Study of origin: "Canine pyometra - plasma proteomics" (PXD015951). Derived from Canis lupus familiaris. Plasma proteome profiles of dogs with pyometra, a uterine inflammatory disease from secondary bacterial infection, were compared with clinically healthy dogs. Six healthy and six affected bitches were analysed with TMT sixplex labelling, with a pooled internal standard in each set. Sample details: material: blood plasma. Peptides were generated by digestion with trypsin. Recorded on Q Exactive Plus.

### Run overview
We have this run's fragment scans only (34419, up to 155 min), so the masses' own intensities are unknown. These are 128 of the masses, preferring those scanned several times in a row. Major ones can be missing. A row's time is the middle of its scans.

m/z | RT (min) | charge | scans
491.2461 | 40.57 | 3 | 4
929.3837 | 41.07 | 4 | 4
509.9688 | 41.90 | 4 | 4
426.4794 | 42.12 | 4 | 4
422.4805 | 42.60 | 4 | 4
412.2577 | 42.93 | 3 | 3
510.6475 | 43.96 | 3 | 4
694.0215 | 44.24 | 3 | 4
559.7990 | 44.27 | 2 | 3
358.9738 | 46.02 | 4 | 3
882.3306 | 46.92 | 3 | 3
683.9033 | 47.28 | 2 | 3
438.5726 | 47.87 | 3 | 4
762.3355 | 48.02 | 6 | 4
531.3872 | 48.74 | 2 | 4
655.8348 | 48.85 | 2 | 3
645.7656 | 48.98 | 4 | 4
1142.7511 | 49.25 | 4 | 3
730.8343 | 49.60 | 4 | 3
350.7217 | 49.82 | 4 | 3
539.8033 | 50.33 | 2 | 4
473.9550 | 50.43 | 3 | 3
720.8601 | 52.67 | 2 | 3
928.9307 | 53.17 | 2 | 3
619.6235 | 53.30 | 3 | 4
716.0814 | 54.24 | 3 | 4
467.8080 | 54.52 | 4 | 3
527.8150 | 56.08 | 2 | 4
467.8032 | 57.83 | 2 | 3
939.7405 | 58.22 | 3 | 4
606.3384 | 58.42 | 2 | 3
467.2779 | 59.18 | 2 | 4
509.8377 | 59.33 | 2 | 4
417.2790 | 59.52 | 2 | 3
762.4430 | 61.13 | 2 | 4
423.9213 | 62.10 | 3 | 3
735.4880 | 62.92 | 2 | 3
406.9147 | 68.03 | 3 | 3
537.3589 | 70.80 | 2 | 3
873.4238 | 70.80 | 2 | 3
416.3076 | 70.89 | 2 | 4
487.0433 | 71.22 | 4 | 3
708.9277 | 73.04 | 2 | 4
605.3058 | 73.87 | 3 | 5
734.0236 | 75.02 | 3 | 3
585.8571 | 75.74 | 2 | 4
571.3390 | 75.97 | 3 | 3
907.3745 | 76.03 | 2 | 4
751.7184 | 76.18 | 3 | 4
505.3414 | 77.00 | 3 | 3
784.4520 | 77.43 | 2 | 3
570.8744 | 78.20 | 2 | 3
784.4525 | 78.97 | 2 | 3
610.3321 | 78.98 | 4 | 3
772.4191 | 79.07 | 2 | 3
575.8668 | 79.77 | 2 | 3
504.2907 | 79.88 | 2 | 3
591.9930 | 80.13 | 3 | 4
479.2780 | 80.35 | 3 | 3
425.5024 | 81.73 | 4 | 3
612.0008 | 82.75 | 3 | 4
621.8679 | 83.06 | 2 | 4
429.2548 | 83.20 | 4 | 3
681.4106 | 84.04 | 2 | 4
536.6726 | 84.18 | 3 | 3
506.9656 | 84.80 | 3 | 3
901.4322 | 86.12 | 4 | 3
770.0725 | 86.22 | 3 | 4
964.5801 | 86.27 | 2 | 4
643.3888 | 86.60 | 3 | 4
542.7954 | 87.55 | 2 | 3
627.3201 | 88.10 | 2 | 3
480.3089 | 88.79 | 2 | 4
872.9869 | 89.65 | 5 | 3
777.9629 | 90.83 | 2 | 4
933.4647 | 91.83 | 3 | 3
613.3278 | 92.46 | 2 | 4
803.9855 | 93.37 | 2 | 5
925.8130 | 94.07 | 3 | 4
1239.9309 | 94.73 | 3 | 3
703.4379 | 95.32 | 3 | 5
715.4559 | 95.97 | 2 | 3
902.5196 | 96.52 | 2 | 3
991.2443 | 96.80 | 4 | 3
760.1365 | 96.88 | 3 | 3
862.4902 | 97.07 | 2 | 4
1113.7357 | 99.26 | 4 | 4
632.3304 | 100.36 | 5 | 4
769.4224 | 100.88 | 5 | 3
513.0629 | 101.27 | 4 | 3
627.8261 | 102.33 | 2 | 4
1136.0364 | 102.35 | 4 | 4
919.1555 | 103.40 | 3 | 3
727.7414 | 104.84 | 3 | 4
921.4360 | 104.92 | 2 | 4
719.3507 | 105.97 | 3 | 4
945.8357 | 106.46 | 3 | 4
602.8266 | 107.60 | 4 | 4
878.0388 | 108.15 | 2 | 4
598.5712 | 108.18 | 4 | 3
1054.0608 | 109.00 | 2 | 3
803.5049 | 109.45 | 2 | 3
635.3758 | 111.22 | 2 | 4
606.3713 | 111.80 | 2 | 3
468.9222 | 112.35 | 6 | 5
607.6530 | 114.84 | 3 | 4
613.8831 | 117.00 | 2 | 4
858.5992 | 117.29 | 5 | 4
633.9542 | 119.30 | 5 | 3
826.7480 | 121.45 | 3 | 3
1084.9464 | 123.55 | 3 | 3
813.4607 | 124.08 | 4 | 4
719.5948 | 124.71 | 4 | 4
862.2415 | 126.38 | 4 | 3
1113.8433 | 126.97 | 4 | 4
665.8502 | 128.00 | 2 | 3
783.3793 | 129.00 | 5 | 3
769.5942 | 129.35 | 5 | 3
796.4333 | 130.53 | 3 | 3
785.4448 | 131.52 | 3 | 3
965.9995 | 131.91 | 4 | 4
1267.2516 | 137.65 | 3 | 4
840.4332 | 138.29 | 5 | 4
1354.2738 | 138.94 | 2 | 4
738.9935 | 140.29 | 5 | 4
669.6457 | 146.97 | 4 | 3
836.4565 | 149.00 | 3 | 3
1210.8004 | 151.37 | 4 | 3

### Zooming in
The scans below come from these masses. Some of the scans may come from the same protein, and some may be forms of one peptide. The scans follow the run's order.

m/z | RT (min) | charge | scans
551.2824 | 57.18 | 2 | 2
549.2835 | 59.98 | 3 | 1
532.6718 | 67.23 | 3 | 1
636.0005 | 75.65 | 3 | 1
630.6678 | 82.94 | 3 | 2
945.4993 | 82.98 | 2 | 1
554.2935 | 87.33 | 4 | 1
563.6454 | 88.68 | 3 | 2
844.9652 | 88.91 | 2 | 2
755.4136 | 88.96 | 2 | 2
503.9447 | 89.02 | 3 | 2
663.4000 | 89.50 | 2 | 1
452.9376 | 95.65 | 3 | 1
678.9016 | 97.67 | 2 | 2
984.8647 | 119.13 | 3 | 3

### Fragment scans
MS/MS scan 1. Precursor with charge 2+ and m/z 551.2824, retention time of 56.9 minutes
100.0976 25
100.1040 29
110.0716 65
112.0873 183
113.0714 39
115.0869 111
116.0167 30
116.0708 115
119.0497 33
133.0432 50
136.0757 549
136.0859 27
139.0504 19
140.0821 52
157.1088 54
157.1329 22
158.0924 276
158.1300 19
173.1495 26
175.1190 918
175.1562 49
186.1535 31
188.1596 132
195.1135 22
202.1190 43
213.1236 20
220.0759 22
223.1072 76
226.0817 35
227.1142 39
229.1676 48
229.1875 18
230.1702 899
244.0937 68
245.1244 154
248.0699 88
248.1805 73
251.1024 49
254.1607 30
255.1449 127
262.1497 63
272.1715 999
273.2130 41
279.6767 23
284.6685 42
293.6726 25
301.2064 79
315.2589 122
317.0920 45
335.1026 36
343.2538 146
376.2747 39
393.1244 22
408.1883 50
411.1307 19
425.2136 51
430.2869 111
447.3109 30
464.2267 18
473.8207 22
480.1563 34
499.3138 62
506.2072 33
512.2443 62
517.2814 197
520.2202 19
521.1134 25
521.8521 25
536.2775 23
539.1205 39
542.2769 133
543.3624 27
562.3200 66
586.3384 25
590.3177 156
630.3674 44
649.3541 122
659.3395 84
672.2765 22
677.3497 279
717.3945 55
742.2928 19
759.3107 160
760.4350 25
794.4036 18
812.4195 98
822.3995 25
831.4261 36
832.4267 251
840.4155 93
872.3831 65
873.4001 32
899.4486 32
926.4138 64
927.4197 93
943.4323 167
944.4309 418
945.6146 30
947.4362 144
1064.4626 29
Assigned peaks:
175.1190 y1
230.1702 intact tag
136.0757 immonium Y
677.3497 b4
158.0924 y1-NH3
112.0873 immonium R-NH3
759.3107 y6
590.3177 b3
245.1244 y2-NH3
343.2538 b1
542.2769 p-H2O 2+
649.3541 a4
315.2589 a1
430.2869 b2
812.4195 a5
840.4155 b5
659.3395 b4-H2O
562.3200 a3
262.1497 y2
512.2443 y4
157.1088 y1-H2O
425.2136 y3
133.0432 immonium C(cam)
408.1883 y3-NH3
317.0920 internal SC[+57.0215]S-H2O
335.1026 internal SC[+57.0215]S
822.3995 b5-H2O
672.2765 y5
393.1244 internal C[+57.0215]SY-H2O
411.1307 internal C[+57.0215]SY
Top candidate: [+229.1629]-LSC[+57.0215]SYSR
Posterior probability: 99%

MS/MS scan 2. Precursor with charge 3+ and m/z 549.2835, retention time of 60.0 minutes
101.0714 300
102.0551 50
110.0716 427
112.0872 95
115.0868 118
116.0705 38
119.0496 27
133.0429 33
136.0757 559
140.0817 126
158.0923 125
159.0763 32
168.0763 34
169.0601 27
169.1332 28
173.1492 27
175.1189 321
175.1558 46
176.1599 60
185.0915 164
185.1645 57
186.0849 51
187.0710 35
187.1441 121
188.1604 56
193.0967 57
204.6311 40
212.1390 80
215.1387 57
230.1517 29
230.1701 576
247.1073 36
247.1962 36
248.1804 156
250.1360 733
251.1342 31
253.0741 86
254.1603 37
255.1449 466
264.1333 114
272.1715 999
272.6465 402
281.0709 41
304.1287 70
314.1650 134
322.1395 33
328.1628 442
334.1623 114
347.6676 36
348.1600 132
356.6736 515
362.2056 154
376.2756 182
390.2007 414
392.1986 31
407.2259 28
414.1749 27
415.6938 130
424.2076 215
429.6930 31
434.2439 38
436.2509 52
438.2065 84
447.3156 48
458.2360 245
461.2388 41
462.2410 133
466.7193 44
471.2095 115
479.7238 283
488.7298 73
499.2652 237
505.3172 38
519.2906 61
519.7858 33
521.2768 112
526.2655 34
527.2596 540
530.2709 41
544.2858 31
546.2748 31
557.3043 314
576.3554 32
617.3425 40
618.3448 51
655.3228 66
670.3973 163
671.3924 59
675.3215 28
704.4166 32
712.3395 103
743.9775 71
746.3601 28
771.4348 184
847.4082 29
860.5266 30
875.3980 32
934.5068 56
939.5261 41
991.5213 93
Assigned peaks:
272.1715 y2
230.1701 intact tag
136.0757 immonium Y
527.2596 b2
356.6736 b4 2+
255.1449 y2-NH3
328.1628 b3 2+
110.0716 immonium H
390.2007 b1
175.1189 y1
557.3043 y5
101.0714 immonium Q
479.7238 b6-H2O 2+
458.2360 y4
499.2652 a2
771.4348 y7
362.2056 a1
348.1600 b4-NH3 2+
158.0923 y1-NH3
187.1441 internal TL-CO
264.1333 b2 2+
712.3395 b4
112.0872 immonium R-NH3
991.5213 y9
438.2065 b5 2+
488.7298 b6 2+
304.1287 internal GYT-H2O
655.3228 b3
215.1387 internal TL
934.5068 y8
102.0551 immonium E
254.1603 y2-H2O
347.6676 b4-H2O 2+
187.0710 internal GE
133.0429 immonium C(cam)
322.1395 internal GYT
875.3980 b5
159.0763 internal GE-CO
429.6930 b5-NH3 2+
847.4082 a5
169.0601 internal GE-H2O
Top candidate: [+229.1629]-C[+57.0215]HQGYTLVGEPR
Posterior probability: 99%

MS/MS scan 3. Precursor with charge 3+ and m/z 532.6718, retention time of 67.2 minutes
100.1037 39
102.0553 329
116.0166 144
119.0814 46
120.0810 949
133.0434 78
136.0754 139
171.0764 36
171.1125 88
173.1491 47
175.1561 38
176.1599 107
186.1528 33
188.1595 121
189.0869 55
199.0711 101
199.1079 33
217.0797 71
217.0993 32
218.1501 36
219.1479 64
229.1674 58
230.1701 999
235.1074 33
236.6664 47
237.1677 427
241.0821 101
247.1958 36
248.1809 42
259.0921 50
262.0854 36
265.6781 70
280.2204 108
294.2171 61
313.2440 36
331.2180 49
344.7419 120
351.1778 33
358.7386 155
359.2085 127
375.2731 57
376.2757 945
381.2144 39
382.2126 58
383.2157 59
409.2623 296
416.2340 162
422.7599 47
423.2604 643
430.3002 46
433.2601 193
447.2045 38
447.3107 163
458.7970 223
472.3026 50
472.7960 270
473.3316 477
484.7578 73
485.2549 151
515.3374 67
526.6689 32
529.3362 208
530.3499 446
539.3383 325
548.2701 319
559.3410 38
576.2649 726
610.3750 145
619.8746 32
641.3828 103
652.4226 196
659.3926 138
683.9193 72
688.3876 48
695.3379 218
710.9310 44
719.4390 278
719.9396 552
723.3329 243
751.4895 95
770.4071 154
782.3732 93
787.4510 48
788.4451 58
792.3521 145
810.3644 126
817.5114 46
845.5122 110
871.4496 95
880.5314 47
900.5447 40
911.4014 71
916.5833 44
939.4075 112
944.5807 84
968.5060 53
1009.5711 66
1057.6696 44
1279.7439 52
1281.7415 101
Assigned peaks:
230.1701 intact tag
376.2757 y1
423.2604 b3 2+
102.0553 immonium E
539.3383 y2
472.7960 b4 2+
529.3362 b5 2+
652.4226 y3
358.7386 b2 2+
136.0754 immonium Y
845.5122 b3
751.4895 y4
944.5807 b4
1009.5711 y6
294.2171 b1 2+
880.5314 y5
817.5114 a3
1057.6696 b5
916.5833 a4
526.6689 p-H2O 3+
Top candidate: [+229.1629]-K[+229.1629]EEVIYK[+229.1629]
Posterior probability: 99%
Another precursor seems to contribute: [+229.1629]-EGC[+57.0215]FSEEGPK[+229.1629] [z=3] - b2 416.2340, y2 473.3316, y3 530.3499, b3 576.2649, y4 659.3926, b4 723.3329, b5 810.3644, b6 939.4075

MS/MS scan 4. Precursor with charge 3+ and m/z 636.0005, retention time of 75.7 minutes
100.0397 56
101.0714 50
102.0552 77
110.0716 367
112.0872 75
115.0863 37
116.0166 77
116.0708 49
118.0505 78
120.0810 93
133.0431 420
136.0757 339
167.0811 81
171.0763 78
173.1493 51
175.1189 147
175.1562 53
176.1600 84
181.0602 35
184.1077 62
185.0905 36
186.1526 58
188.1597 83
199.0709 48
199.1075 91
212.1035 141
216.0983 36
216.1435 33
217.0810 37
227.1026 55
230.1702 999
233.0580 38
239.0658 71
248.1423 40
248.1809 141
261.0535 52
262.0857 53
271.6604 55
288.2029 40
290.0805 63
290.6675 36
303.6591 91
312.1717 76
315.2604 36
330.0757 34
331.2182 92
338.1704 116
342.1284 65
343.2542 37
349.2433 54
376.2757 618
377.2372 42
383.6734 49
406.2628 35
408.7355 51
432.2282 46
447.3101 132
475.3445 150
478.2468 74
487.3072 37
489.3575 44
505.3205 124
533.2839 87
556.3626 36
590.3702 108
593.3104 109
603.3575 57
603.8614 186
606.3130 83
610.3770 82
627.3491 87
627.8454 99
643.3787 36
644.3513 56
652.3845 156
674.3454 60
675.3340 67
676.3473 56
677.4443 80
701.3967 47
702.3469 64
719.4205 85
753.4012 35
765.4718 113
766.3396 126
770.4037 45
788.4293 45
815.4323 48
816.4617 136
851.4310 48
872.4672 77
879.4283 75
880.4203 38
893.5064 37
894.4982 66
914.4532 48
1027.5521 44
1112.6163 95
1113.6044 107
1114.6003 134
Assigned peaks:
230.1702 intact tag
376.2757 y1
133.0431 immonium C(cam)
475.3445 y2
816.4617 y5
766.3396 b4
590.3702 y3
331.2182 b1
719.4205 y4
606.3130 b3
102.0552 immonium E
879.4283 b5
478.2468 b2
702.3469 b4-CH4SO
408.7355 y5 2+
101.0714 immonium Q
851.4310 a5
815.4323 b5-CH4SO
701.3967 y4-H2O
1027.5521 y7
Top candidate: [+229.1629]-TM[+15.9949]QC[+57.0215]LPNPEDVK[+229.1629]
Posterior probability: 99%

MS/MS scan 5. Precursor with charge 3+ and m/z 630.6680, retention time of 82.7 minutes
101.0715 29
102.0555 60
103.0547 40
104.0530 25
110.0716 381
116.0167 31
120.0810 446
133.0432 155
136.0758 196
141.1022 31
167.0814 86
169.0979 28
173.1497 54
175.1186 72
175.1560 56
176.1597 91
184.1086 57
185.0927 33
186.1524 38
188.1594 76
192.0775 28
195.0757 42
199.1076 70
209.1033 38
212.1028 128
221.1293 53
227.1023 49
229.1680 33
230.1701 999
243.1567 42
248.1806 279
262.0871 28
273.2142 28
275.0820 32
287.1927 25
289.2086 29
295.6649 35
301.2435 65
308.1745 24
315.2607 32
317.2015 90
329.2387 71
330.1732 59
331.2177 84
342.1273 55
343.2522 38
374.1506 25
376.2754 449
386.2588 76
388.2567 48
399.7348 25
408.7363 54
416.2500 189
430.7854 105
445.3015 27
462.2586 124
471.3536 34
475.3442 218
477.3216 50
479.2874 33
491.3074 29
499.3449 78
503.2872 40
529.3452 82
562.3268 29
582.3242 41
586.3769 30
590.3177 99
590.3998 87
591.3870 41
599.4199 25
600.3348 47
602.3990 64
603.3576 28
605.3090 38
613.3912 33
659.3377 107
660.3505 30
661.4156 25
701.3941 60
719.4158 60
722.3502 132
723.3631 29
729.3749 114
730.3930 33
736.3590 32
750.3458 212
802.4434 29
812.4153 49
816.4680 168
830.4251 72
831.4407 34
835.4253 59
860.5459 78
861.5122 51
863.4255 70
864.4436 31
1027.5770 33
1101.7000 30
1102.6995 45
Relative to scan 4, this peptide measures about 16.00 Da lighter. Shared peaks include that scan's b1, y1, y2, y4, y5 and y5 2+. Moved by the same mass: scan 4's b2 to 462.2586, b3 to 590.3177, b4 to 750.3458, b5 to 863.4255.
Assigned peaks:
230.1701 intact tag
376.2754 y1
475.3442 y2
750.3458 b4
816.4680 y5
133.0432 immonium C(cam)
722.3502 a4
462.2586 b2
590.3177 b3
331.2177 b1
863.4255 b5
719.4158 y4
102.0555 immonium E
342.1273 internal PED
408.7363 y5 2+
562.3268 a3
101.0715 immonium Q
104.0530 immonium M
399.7348 y5-H2O 2+
Top candidate: [+229.1629]-TMQC[+57.0215]LPNPEDVK[+229.1629]
Posterior probability: 99%

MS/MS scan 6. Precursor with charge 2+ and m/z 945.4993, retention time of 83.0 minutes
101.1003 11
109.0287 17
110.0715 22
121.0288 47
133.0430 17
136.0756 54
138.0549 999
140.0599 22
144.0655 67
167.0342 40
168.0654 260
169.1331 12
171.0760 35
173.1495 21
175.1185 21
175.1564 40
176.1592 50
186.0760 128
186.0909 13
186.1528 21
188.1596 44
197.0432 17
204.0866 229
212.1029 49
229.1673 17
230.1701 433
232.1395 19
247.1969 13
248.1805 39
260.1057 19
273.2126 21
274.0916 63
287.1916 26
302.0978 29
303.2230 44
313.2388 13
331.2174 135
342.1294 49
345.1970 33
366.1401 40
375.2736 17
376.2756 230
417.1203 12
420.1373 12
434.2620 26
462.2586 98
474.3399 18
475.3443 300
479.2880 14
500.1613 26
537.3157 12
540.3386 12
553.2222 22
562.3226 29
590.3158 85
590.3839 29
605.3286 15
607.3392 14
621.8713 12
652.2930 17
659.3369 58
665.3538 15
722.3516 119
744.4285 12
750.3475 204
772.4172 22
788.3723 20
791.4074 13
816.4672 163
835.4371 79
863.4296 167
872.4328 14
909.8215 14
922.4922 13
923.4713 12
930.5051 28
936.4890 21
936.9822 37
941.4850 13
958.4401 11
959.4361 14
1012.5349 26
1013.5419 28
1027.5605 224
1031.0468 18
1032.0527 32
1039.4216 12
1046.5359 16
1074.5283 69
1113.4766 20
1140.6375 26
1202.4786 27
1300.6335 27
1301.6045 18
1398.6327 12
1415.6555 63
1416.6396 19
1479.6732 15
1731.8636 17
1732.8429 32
The same neutral mass as scan 5, at another charge and at about the same time. Recurring here: that scan's b1, b2, b3, b4, b5, y1, y2 and y5.
Assigned peaks:
230.1701 intact tag
475.3443 y2
376.2756 y1
1027.5605 y7
750.3475 b4
863.4296 b5
816.4672 y5
331.2174 b1
722.3516 a4
462.2586 b2
590.3158 b3
835.4371 a5
1074.5283 b7
1415.6555 b10
342.1294 internal PED
303.2230 a1
936.9822 p-NH3 2+
562.3226 a3
930.5051 y6
1300.6335 b9
1140.6375 y8
434.2620 a2
553.2222 internal PNPED
936.4890 p-H2O 2+
133.0430 immonium C(cam)
652.2930 internal PNPEDV
1046.5359 a7
420.1373 internal MQC[+57.0215]
1398.6327 b10-NH3
Top candidate: [+229.1629]-TMQC[+57.0215]LPNPEDVK[+229.1629]
Posterior probability: 99%

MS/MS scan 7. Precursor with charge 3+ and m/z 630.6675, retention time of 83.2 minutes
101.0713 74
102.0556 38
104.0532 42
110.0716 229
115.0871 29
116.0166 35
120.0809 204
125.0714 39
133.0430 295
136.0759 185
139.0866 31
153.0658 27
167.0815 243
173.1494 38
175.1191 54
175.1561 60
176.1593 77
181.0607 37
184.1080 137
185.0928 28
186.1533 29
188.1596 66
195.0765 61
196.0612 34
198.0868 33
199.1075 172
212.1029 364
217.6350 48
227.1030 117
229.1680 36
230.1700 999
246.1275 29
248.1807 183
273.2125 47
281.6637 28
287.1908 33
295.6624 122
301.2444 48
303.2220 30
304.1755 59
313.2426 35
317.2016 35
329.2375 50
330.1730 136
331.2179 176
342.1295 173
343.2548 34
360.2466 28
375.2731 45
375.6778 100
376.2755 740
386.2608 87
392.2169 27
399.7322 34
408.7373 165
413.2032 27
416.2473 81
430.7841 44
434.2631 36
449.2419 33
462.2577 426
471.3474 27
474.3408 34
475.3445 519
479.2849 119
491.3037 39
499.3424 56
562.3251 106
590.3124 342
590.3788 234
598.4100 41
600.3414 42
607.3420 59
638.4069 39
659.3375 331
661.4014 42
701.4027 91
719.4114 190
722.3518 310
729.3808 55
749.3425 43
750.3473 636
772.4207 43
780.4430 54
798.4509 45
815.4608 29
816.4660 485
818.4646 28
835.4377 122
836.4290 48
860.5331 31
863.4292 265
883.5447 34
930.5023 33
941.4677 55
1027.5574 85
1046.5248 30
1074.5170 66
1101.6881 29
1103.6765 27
Same precursor as scan 5. Recurring here: that scan's b3, b4, b5, y1, y2, y4, y5 and y5 2+.
Assigned peaks:
230.1700 intact tag
376.2755 y1
750.3473 b4
475.3445 y2
816.4660 y5
462.2577 b2
212.1029 internal PN
590.3124 b3
722.3518 a4
133.0430 immonium C(cam)
863.4292 b5
590.3788 y3
719.4114 y4
331.2179 b1
342.1295 internal PED
199.1075 internal PE-CO
408.7373 y5 2+
184.1080 internal PN-CO
835.4377 a5
227.1030 internal PE
562.3251 a3
701.4027 y4-H2O
1027.5574 y7
101.0713 immonium Q
1074.5170 b7
798.4509 y5-H2O
104.0532 immonium M
102.0556 immonium E
434.2631 a2
399.7322 y5-H2O 2+
930.5023 y6
303.2220 a1
1046.5248 a7
Top candidate: [+229.1629]-TMQC[+57.0215]LPNPEDVK[+229.1629]
Posterior probability: 99%

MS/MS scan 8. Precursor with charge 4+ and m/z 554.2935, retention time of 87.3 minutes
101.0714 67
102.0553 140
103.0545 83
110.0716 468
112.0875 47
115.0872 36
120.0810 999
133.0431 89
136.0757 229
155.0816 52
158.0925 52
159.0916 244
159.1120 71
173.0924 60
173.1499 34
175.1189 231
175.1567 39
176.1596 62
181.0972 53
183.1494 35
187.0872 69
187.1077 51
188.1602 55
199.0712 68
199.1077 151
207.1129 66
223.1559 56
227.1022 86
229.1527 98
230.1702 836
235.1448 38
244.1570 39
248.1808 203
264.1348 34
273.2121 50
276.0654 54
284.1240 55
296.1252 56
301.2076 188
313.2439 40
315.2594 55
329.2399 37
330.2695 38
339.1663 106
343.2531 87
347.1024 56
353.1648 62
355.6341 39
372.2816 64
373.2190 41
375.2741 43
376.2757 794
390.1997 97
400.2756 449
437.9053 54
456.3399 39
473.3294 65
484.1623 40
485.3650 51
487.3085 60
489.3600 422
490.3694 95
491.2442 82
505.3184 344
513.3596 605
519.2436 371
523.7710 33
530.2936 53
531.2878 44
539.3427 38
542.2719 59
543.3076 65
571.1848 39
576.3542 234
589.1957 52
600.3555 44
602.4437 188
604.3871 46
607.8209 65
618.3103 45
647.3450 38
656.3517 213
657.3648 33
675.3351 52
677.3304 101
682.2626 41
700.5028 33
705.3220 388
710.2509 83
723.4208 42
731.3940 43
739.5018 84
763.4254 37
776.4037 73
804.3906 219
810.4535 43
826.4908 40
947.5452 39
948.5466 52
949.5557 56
Assigned peaks:
230.1702 intact tag
376.2757 y1
110.0716 immonium H
489.3600 y2
705.3220 b3
519.2436 b2
159.0916 immonium W
804.3906 b4
656.3517 y9 2+
602.4437 y3
102.0553 immonium E
677.3304 a3
390.1997 b1
133.0431 immonium C(cam)
739.5018 y4
710.2509 internal PEGC[+57.0215]EH
491.2442 a2
543.3076 y7 2+
607.8209 y8 2+
347.1024 internal EGC[+57.0215]
284.1240 internal PEG
437.9053 y9 3+
484.1623 internal GC[+57.0215]EH
647.3450 y9-H2O 2+
Top candidate: [+229.1629]-C[+57.0215]EWVVPEGC[+57.0215]EHILK[+229.1629]
Posterior probability: 99%

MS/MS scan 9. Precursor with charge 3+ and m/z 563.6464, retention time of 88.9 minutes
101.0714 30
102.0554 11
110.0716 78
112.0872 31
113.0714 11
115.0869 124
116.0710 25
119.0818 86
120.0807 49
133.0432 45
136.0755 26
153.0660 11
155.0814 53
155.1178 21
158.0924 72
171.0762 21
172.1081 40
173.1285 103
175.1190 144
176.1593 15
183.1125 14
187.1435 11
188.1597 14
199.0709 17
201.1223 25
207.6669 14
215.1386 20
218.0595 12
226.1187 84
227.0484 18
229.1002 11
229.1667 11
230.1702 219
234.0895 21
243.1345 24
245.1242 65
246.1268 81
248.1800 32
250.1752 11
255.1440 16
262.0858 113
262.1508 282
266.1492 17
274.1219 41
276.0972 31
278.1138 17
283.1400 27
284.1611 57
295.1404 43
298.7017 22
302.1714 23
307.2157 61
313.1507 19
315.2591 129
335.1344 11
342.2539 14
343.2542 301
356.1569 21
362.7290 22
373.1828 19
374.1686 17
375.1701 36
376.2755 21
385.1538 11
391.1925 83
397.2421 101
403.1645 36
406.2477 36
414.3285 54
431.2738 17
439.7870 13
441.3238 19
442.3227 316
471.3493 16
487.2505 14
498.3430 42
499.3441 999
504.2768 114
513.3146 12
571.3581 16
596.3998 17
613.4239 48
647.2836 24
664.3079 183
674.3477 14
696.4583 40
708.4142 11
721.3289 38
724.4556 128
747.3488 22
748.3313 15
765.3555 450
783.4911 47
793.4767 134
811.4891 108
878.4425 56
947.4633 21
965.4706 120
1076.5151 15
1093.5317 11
Assigned peaks:
499.3441 b3
765.3555 y6
442.3227 b2
343.2542 b1
262.1508 y2
230.1702 intact tag
664.3079 y5
175.1190 y1
793.4767 b6-H2O
315.2591 a1
724.4556 b5
965.4706 y8
504.2768 y4
262.0858 internal TC[+57.0215]
811.4891 b6
173.1285 internal SI-CO
226.1187 internal PQ
391.1925 y3
246.1268 internal C[+57.0215]L-CO
158.0924 y1-NH3
245.1242 y2-NH3
284.1611 internal SIT-H2O
878.4425 y7
414.3285 a2
155.0814 internal GP
783.4911 a6
133.0432 immonium C(cam)
295.1404 internal PQS-H2O
274.1219 internal C[+57.0215]L
696.4583 a5
403.1645 internal C[+57.0215]LE
375.1701 internal ITC[+57.0215]
112.0872 immonium R-NH3
101.0714 immonium Q
283.1400 internal GPQ
201.1223 internal SI
243.1345 internal LE
647.2836 y5-NH3
302.1714 internal SIT
747.3488 y6-H2O
234.0895 internal TC[+57.0215]-CO
947.4633 y8-H2O
215.1386 internal IT
373.1828 y3-H2O
313.1507 internal PQS
374.1686 y3-NH3
596.3998 b4
471.3493 a3
748.3313 y6-NH3
183.1125 internal SI-H2O
487.2505 y4-NH3
1093.5317 y9
385.1538 internal C[+57.0215]LE-H2O
102.0554 immonium E
187.1435 internal IT-CO
Top candidate: [+229.1629]-LVGPQSITC[+57.0215]LESR
Posterior probability: 99%

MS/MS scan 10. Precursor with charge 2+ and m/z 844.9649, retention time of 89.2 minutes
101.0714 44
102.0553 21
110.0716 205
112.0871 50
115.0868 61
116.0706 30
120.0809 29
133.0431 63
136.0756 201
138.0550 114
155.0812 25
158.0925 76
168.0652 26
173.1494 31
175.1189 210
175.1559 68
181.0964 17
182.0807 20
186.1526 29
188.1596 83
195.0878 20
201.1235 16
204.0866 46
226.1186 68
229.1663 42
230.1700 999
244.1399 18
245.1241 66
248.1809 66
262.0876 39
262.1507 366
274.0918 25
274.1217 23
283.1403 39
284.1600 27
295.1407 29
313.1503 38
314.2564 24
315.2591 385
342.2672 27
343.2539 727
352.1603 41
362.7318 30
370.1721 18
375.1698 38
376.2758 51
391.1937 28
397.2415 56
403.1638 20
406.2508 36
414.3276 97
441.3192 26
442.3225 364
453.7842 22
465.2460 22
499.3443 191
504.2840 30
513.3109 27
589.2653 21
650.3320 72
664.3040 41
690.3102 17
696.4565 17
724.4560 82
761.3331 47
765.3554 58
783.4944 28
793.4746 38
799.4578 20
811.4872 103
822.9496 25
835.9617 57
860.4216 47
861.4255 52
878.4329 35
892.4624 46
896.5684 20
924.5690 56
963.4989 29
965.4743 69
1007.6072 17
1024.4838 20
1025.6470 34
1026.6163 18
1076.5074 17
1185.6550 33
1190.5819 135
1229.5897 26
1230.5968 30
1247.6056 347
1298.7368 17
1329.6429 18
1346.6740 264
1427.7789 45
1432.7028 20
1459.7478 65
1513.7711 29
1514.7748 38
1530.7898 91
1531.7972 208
Same neutral mass as scan 9, at another charge and at about the same time. Shared peaks include that scan's b6, y1, y2, y3, y5, y6, y7 and y8.
Assigned peaks:
230.1700 intact tag
343.2539 b1
315.2591 a1
262.1507 y2
442.3225 b2
1247.6056 y11
1346.6740 y12
175.1189 y1
499.3443 b3
1190.5819 y10
811.4872 b6
414.3276 a2
724.4560 b5
158.0925 y1-NH3
965.4743 y8
226.1186 internal PQ
245.1241 y2-NH3
133.0431 immonium C(cam)
765.3554 y6
835.9617 p-H2O 2+
924.5690 b7
861.4255 y7-H2O isotope
112.0871 immonium R-NH3
860.4216 y7-H2O
1427.7789 b11
101.0714 immonium Q
664.3040 y5
262.0876 internal TC[+57.0215]
283.1403 internal GPQ
793.4746 b6-H2O
313.1503 internal PQS
375.1698 internal ITC[+57.0215]
878.4329 y7
1185.6550 b9
1230.5968 y11-H2O isotope
295.1407 internal PQS-H2O
783.4944 a6
391.1937 y3
1229.5897 y11-H2O
155.0812 internal GP
274.1217 internal C[+57.0215]L
102.0553 immonium E
403.1638 internal C[+57.0215]LE
1329.6429 y12-NH3
370.1721 internal GPQS
244.1399 y2-H2O
696.4565 a5
1076.5074 y9-NH3
1007.6072 b8-H2O
1298.7368 b10
201.1235 internal SI
Top candidate: [+229.1629]-LVGPQSITC[+57.0215]LESR
Posterior probability: 99%

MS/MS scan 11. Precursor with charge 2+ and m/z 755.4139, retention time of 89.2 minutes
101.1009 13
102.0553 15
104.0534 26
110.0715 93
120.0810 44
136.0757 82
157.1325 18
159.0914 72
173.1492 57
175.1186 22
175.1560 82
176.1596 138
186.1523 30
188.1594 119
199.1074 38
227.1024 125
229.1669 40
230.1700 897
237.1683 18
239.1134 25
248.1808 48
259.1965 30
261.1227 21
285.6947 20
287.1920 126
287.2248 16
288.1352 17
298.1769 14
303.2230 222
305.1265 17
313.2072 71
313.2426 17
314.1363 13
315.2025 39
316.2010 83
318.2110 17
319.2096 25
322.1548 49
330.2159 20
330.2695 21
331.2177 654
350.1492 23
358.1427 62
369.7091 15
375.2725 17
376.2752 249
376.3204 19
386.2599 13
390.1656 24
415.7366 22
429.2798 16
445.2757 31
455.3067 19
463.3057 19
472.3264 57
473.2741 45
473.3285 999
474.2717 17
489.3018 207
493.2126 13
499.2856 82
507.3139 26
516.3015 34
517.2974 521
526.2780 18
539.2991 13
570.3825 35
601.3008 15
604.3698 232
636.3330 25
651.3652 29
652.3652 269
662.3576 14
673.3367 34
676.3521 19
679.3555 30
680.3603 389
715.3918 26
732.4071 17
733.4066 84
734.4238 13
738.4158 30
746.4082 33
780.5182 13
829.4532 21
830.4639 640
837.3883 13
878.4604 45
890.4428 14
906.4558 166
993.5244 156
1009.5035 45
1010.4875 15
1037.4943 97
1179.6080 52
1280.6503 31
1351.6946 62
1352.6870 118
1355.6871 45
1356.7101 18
Assigned peaks:
473.3285 y2
230.1700 intact tag
331.2177 b1
830.4639 y5
517.2974 b2
680.3603 b3
652.3652 a3
376.2752 y1
604.3698 y3
303.2230 a1
489.3018 a2
906.4558 b5
993.5244 y6
227.1024 internal PE
1037.4943 b6
733.4066 y4
136.0757 immonium Y
499.2856 b2-H2O
159.0914 immonium W
358.1427 internal PEM
1179.6080 y7
322.1548 internal WY-CO
1009.5035 a6
878.4604 a5
199.1074 internal PE-CO
746.4082 p-H2O 2+
104.0534 immonium M
390.1656 internal YPE
350.1492 internal WY
415.7366 y5 2+
261.1227 internal YP
102.0553 immonium E
Top candidate: [+229.1629]-TWYPEMPK[+229.1629]
Posterior probability: 99%

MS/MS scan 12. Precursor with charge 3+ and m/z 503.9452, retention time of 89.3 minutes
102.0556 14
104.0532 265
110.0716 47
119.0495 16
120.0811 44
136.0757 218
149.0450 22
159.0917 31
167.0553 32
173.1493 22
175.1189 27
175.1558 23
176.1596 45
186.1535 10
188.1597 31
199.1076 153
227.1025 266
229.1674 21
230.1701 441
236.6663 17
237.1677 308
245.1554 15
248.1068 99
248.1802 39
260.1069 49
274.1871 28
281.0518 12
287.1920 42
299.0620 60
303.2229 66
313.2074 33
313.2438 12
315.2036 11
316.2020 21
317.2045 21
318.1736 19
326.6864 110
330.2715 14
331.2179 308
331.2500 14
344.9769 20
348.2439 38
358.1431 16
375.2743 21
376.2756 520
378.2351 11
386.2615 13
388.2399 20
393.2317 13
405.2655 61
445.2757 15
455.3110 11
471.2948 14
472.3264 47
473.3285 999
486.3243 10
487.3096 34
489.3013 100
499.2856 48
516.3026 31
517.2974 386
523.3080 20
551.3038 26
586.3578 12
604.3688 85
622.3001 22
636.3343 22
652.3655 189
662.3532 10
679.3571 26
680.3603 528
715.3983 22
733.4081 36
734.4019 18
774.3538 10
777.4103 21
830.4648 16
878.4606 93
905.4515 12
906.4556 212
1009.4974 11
The same neutral mass as scan 11, at another charge and at about the same time. Recurring here: that scan's b2, b3, b5, y1, y2, y3, y4 and y5.
Assigned peaks:
473.3285 y2
680.3603 b3
376.2756 y1
230.1701 intact tag
517.2974 b2
331.2179 b1
237.1677 y2 2+
227.1025 internal PE
104.0532 immonium M
136.0757 immonium Y
906.4556 b5
652.3655 a3
199.1076 internal PE-CO
489.3013 a2
878.4606 a5
604.3688 y3
303.2229 a1
499.2856 b2-H2O
733.4081 y4
159.0917 immonium W
715.3983 y4-H2O
777.4103 b4
830.4648 y5
358.1431 internal PEM
102.0556 immonium E
586.3578 y3-H2O
662.3532 b3-H2O
Top candidate: [+229.1629]-TWYPEMPK[+229.1629]
Posterior probability: 99%

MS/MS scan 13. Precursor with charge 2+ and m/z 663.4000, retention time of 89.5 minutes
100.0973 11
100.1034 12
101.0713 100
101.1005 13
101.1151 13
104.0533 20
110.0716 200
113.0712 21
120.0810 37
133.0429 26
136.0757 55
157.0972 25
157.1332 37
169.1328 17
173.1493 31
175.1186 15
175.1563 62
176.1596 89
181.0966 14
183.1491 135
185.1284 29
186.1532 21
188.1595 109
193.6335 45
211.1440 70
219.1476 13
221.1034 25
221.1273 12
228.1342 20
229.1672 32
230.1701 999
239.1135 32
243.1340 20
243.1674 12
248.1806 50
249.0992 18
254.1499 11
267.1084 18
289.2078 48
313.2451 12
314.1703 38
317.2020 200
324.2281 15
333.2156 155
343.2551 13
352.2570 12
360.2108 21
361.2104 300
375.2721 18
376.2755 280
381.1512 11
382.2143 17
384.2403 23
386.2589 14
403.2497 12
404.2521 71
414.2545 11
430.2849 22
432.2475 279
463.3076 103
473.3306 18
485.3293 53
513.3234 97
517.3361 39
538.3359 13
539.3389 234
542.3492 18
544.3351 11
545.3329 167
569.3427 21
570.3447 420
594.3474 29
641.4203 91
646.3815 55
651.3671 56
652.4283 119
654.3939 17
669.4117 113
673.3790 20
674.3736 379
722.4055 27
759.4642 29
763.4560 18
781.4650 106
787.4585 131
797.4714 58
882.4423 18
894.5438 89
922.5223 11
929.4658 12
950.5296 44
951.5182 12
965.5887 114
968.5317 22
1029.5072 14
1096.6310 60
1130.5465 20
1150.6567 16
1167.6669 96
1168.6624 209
Assigned peaks:
230.1701 intact tag
674.3736 b4
361.2104 b1
376.2755 y1
432.2475 b2
539.3389 y2
545.3329 b3
333.2156 a1
787.4585 b5
652.4283 y3
965.5887 y6
781.4650 y4
894.5438 y5
404.2521 a2
646.3815 a4
136.0757 immonium Y
950.5296 b6
517.3361 a3
314.1703 internal ALE
759.4642 a5
104.0533 immonium M
763.4560 y4-H2O
654.3939 p-H2O 2+
922.5223 a6
Top candidate: [+229.1629]-MALEIYK[+229.1629]
Posterior probability: 98%
Another precursor seems to contribute: [+229.1629]-SPVGVQPILNEHTFC[+57.0215]AGM[+15.9949]SK[+229.1629] [z=4] - b2 414.2545, y2 463.3076, b3 513.3234, b4 570.3447, b5 669.4117, b6 797.4714

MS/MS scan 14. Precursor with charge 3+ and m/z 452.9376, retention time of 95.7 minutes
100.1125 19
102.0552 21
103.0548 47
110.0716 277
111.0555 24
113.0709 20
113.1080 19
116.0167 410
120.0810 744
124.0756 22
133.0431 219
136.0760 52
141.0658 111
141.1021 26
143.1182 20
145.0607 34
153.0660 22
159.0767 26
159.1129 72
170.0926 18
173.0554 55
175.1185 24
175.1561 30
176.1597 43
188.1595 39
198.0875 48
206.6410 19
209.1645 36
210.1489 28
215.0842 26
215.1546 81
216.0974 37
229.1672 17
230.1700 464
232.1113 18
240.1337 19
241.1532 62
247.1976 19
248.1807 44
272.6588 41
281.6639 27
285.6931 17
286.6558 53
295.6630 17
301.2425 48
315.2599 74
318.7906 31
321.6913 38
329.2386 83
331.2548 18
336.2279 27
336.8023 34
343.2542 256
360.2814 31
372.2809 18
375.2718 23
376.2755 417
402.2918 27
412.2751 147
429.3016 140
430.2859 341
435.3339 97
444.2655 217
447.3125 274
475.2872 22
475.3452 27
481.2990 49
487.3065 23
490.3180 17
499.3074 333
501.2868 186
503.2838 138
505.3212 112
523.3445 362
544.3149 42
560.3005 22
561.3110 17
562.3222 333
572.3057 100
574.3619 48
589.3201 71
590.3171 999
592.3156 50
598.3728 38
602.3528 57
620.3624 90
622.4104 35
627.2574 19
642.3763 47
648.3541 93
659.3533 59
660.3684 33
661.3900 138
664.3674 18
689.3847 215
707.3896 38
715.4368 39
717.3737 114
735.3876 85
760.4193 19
Assigned peaks:
120.0810 immonium F
230.1700 intact tag
376.2755 y1
523.3445 y2
444.2655 b2
501.2868 b3
717.3737 b5-H2O
648.3541 b4
620.3624 a4
735.3876 b5
329.2386 b1
301.2425 a1
707.3896 a5
622.4104 y3
Top candidate: [+229.1629]-VN[+0.9840]GFSVFK[+229.1629]
Posterior probability: 99%

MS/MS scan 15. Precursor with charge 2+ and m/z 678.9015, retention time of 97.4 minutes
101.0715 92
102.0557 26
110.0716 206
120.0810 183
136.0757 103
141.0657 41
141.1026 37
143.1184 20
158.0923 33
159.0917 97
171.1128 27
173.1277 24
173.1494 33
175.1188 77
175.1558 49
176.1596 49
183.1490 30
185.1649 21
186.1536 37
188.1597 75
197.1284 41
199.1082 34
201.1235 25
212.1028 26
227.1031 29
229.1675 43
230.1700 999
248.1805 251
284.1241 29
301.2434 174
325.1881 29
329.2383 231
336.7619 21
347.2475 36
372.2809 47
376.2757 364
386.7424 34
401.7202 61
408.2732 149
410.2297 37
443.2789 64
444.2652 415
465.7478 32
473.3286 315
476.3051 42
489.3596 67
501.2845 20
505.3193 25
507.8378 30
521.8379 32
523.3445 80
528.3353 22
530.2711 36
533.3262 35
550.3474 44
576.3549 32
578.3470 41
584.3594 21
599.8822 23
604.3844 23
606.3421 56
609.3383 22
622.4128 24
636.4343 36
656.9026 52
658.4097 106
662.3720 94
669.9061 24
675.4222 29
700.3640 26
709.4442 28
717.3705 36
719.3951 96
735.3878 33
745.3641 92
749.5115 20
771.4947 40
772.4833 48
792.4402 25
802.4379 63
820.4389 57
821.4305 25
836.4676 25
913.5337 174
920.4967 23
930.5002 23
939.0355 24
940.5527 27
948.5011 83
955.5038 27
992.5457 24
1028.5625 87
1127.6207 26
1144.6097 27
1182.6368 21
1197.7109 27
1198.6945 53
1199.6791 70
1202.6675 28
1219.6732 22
Same neutral mass as scan 14, at another charge, but 2 min later. Recurring here: scan 14's b1, b2, b3, b5, y1, y2 and y3.
Assigned peaks:
230.1700 intact tag
444.2652 b2
376.2757 y1
329.2383 b1
120.0810 immonium F
913.5337 y6
301.2434 a1
1028.5625 y7
523.3445 y2
717.3705 b5-H2O
735.3878 b5
709.4442 y4
622.4128 y3
501.2845 b3
Top candidate: [+229.1629]-VN[+0.9840]GFSVFK[+229.1629]
Posterior probability: 99%

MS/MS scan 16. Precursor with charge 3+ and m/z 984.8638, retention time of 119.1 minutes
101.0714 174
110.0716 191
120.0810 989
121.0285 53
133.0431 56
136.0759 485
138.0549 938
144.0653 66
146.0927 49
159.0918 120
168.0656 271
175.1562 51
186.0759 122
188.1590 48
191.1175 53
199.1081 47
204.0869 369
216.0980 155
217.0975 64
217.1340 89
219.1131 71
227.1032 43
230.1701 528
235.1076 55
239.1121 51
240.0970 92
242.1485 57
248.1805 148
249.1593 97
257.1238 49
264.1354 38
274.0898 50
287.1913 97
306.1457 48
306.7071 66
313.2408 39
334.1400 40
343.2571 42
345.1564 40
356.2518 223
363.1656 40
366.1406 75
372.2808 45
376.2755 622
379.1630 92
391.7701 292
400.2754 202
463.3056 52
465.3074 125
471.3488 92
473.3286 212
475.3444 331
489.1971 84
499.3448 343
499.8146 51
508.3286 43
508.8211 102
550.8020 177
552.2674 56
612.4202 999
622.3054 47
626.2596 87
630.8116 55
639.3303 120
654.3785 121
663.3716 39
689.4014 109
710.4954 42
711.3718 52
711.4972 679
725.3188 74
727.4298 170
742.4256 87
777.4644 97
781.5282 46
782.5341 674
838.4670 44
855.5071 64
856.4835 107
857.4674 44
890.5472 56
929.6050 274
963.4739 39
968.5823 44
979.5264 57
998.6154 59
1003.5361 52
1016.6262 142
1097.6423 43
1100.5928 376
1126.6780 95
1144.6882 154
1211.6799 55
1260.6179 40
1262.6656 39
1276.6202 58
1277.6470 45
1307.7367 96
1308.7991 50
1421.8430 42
Assigned peaks:
612.4202 b4
120.0810 immonium F
376.2755 y1
230.1701 intact tag
136.0759 immonium Y
1100.5928 y7
499.3448 b3
475.3444 y2
400.2754 b2
110.0716 immonium H
550.8020 y7 2+
101.0714 immonium Q
856.4835 y5
287.1913 b1
379.1630 internal SQY
471.3488 a3
626.2596 internal PFDEH
489.1971 internal PFDE
306.7071 y3 2+
133.0431 immonium C(cam)
630.8116 y8 2+
1003.5361 y6
306.1457 internal AFS
622.3054 y8-NH3 2+
372.2808 a2
838.4670 y5-H2O
363.1656 internal FSQ
345.1564 internal FSQ-H2O
1260.6179 y8
Top candidate: [+229.1629]-GLVLIAFSQYLQQC[+57.0215]PFDEHVK[+229.1629] with an M+2 precursor
Posterior probability: 40%
Lower-ranked matches: [+229.1629]-LVGPQSITC[+57.0215]LESRTWYPEMPK[+229.1629] with an M+2 precursor (confidence 15%); another sequence or form (confidence 45%)

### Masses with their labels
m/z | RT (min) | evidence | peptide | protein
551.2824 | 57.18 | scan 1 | [+229.1629]-LSC[+57.0215]SYSR | Complement component 4 binding protein alpha (A0A8C0YYV5)
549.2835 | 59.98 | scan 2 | [+229.1629]-C[+57.0215]HQGYTLVGEPR | Complement component 4 binding protein alpha (A0A8C0YYV5)
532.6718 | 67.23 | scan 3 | [+229.1629]-K[+229.1629]EEVIYK[+229.1629] | Complement component 4 binding protein alpha (A0A8C0YYV5)
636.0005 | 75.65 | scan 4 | [+229.1629]-TM[+15.9949]QC[+57.0215]LPNPEDVK[+229.1629] | Complement component 4 binding protein alpha (A0A8C0YYV5)
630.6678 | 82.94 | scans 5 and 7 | [+229.1629]-TMQC[+57.0215]LPNPEDVK[+229.1629] | Complement component 4 binding protein alpha (A0A8C0YYV5)
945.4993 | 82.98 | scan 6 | [+229.1629]-TMQC[+57.0215]LPNPEDVK[+229.1629] | Complement component 4 binding protein alpha (A0A8C0YYV5)
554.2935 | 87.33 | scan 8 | [+229.1629]-C[+57.0215]EWVVPEGC[+57.0215]EHILK[+229.1629] | Complement component 4 binding protein alpha (A0A8C0YYV5)
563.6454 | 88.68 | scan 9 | [+229.1629]-LVGPQSITC[+57.0215]LESR | Complement component 4 binding protein alpha (A0A8C0YYV5)
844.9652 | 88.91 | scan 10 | [+229.1629]-LVGPQSITC[+57.0215]LESR | Complement component 4 binding protein alpha (A0A8C0YYV5)
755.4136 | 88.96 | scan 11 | [+229.1629]-TWYPEMPK[+229.1629] | Complement component 4 binding protein alpha (A0A8C0YYV5)
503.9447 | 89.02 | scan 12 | [+229.1629]-TWYPEMPK[+229.1629] | Complement component 4 binding protein alpha (A0A8C0YYV5)
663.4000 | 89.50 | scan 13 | [+229.1629]-MALEIYK[+229.1629] | Complement component 4 binding protein alpha (A0A8C0YYV5)
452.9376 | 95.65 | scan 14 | [+229.1629]-VN[+0.9840]GFSVFK[+229.1629] | Complement component 4 binding protein alpha (A0A8C0YYV5)
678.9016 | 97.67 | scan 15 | [+229.1629]-VN[+0.9840]GFSVFK[+229.1629] | Complement component 4 binding protein alpha (A0A8C0YYV5)
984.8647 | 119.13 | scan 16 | [+229.1629]-GLVLIAFSQYLQQC[+57.0215]PFDEHVK[+229.1629] with an M+2 precursor (only a guess) | -

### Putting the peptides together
- Scans 1, 2, 3, 4, 5, 6, 7, 8, 9, 10, 11, 12, 13, 14 and 15: 9 peptides of Complement component 4 binding protein alpha (LOC100855476, A0A8C0YYV5). These scans cover residues 448-481, 526-560 and 564-582 of its 606 residues.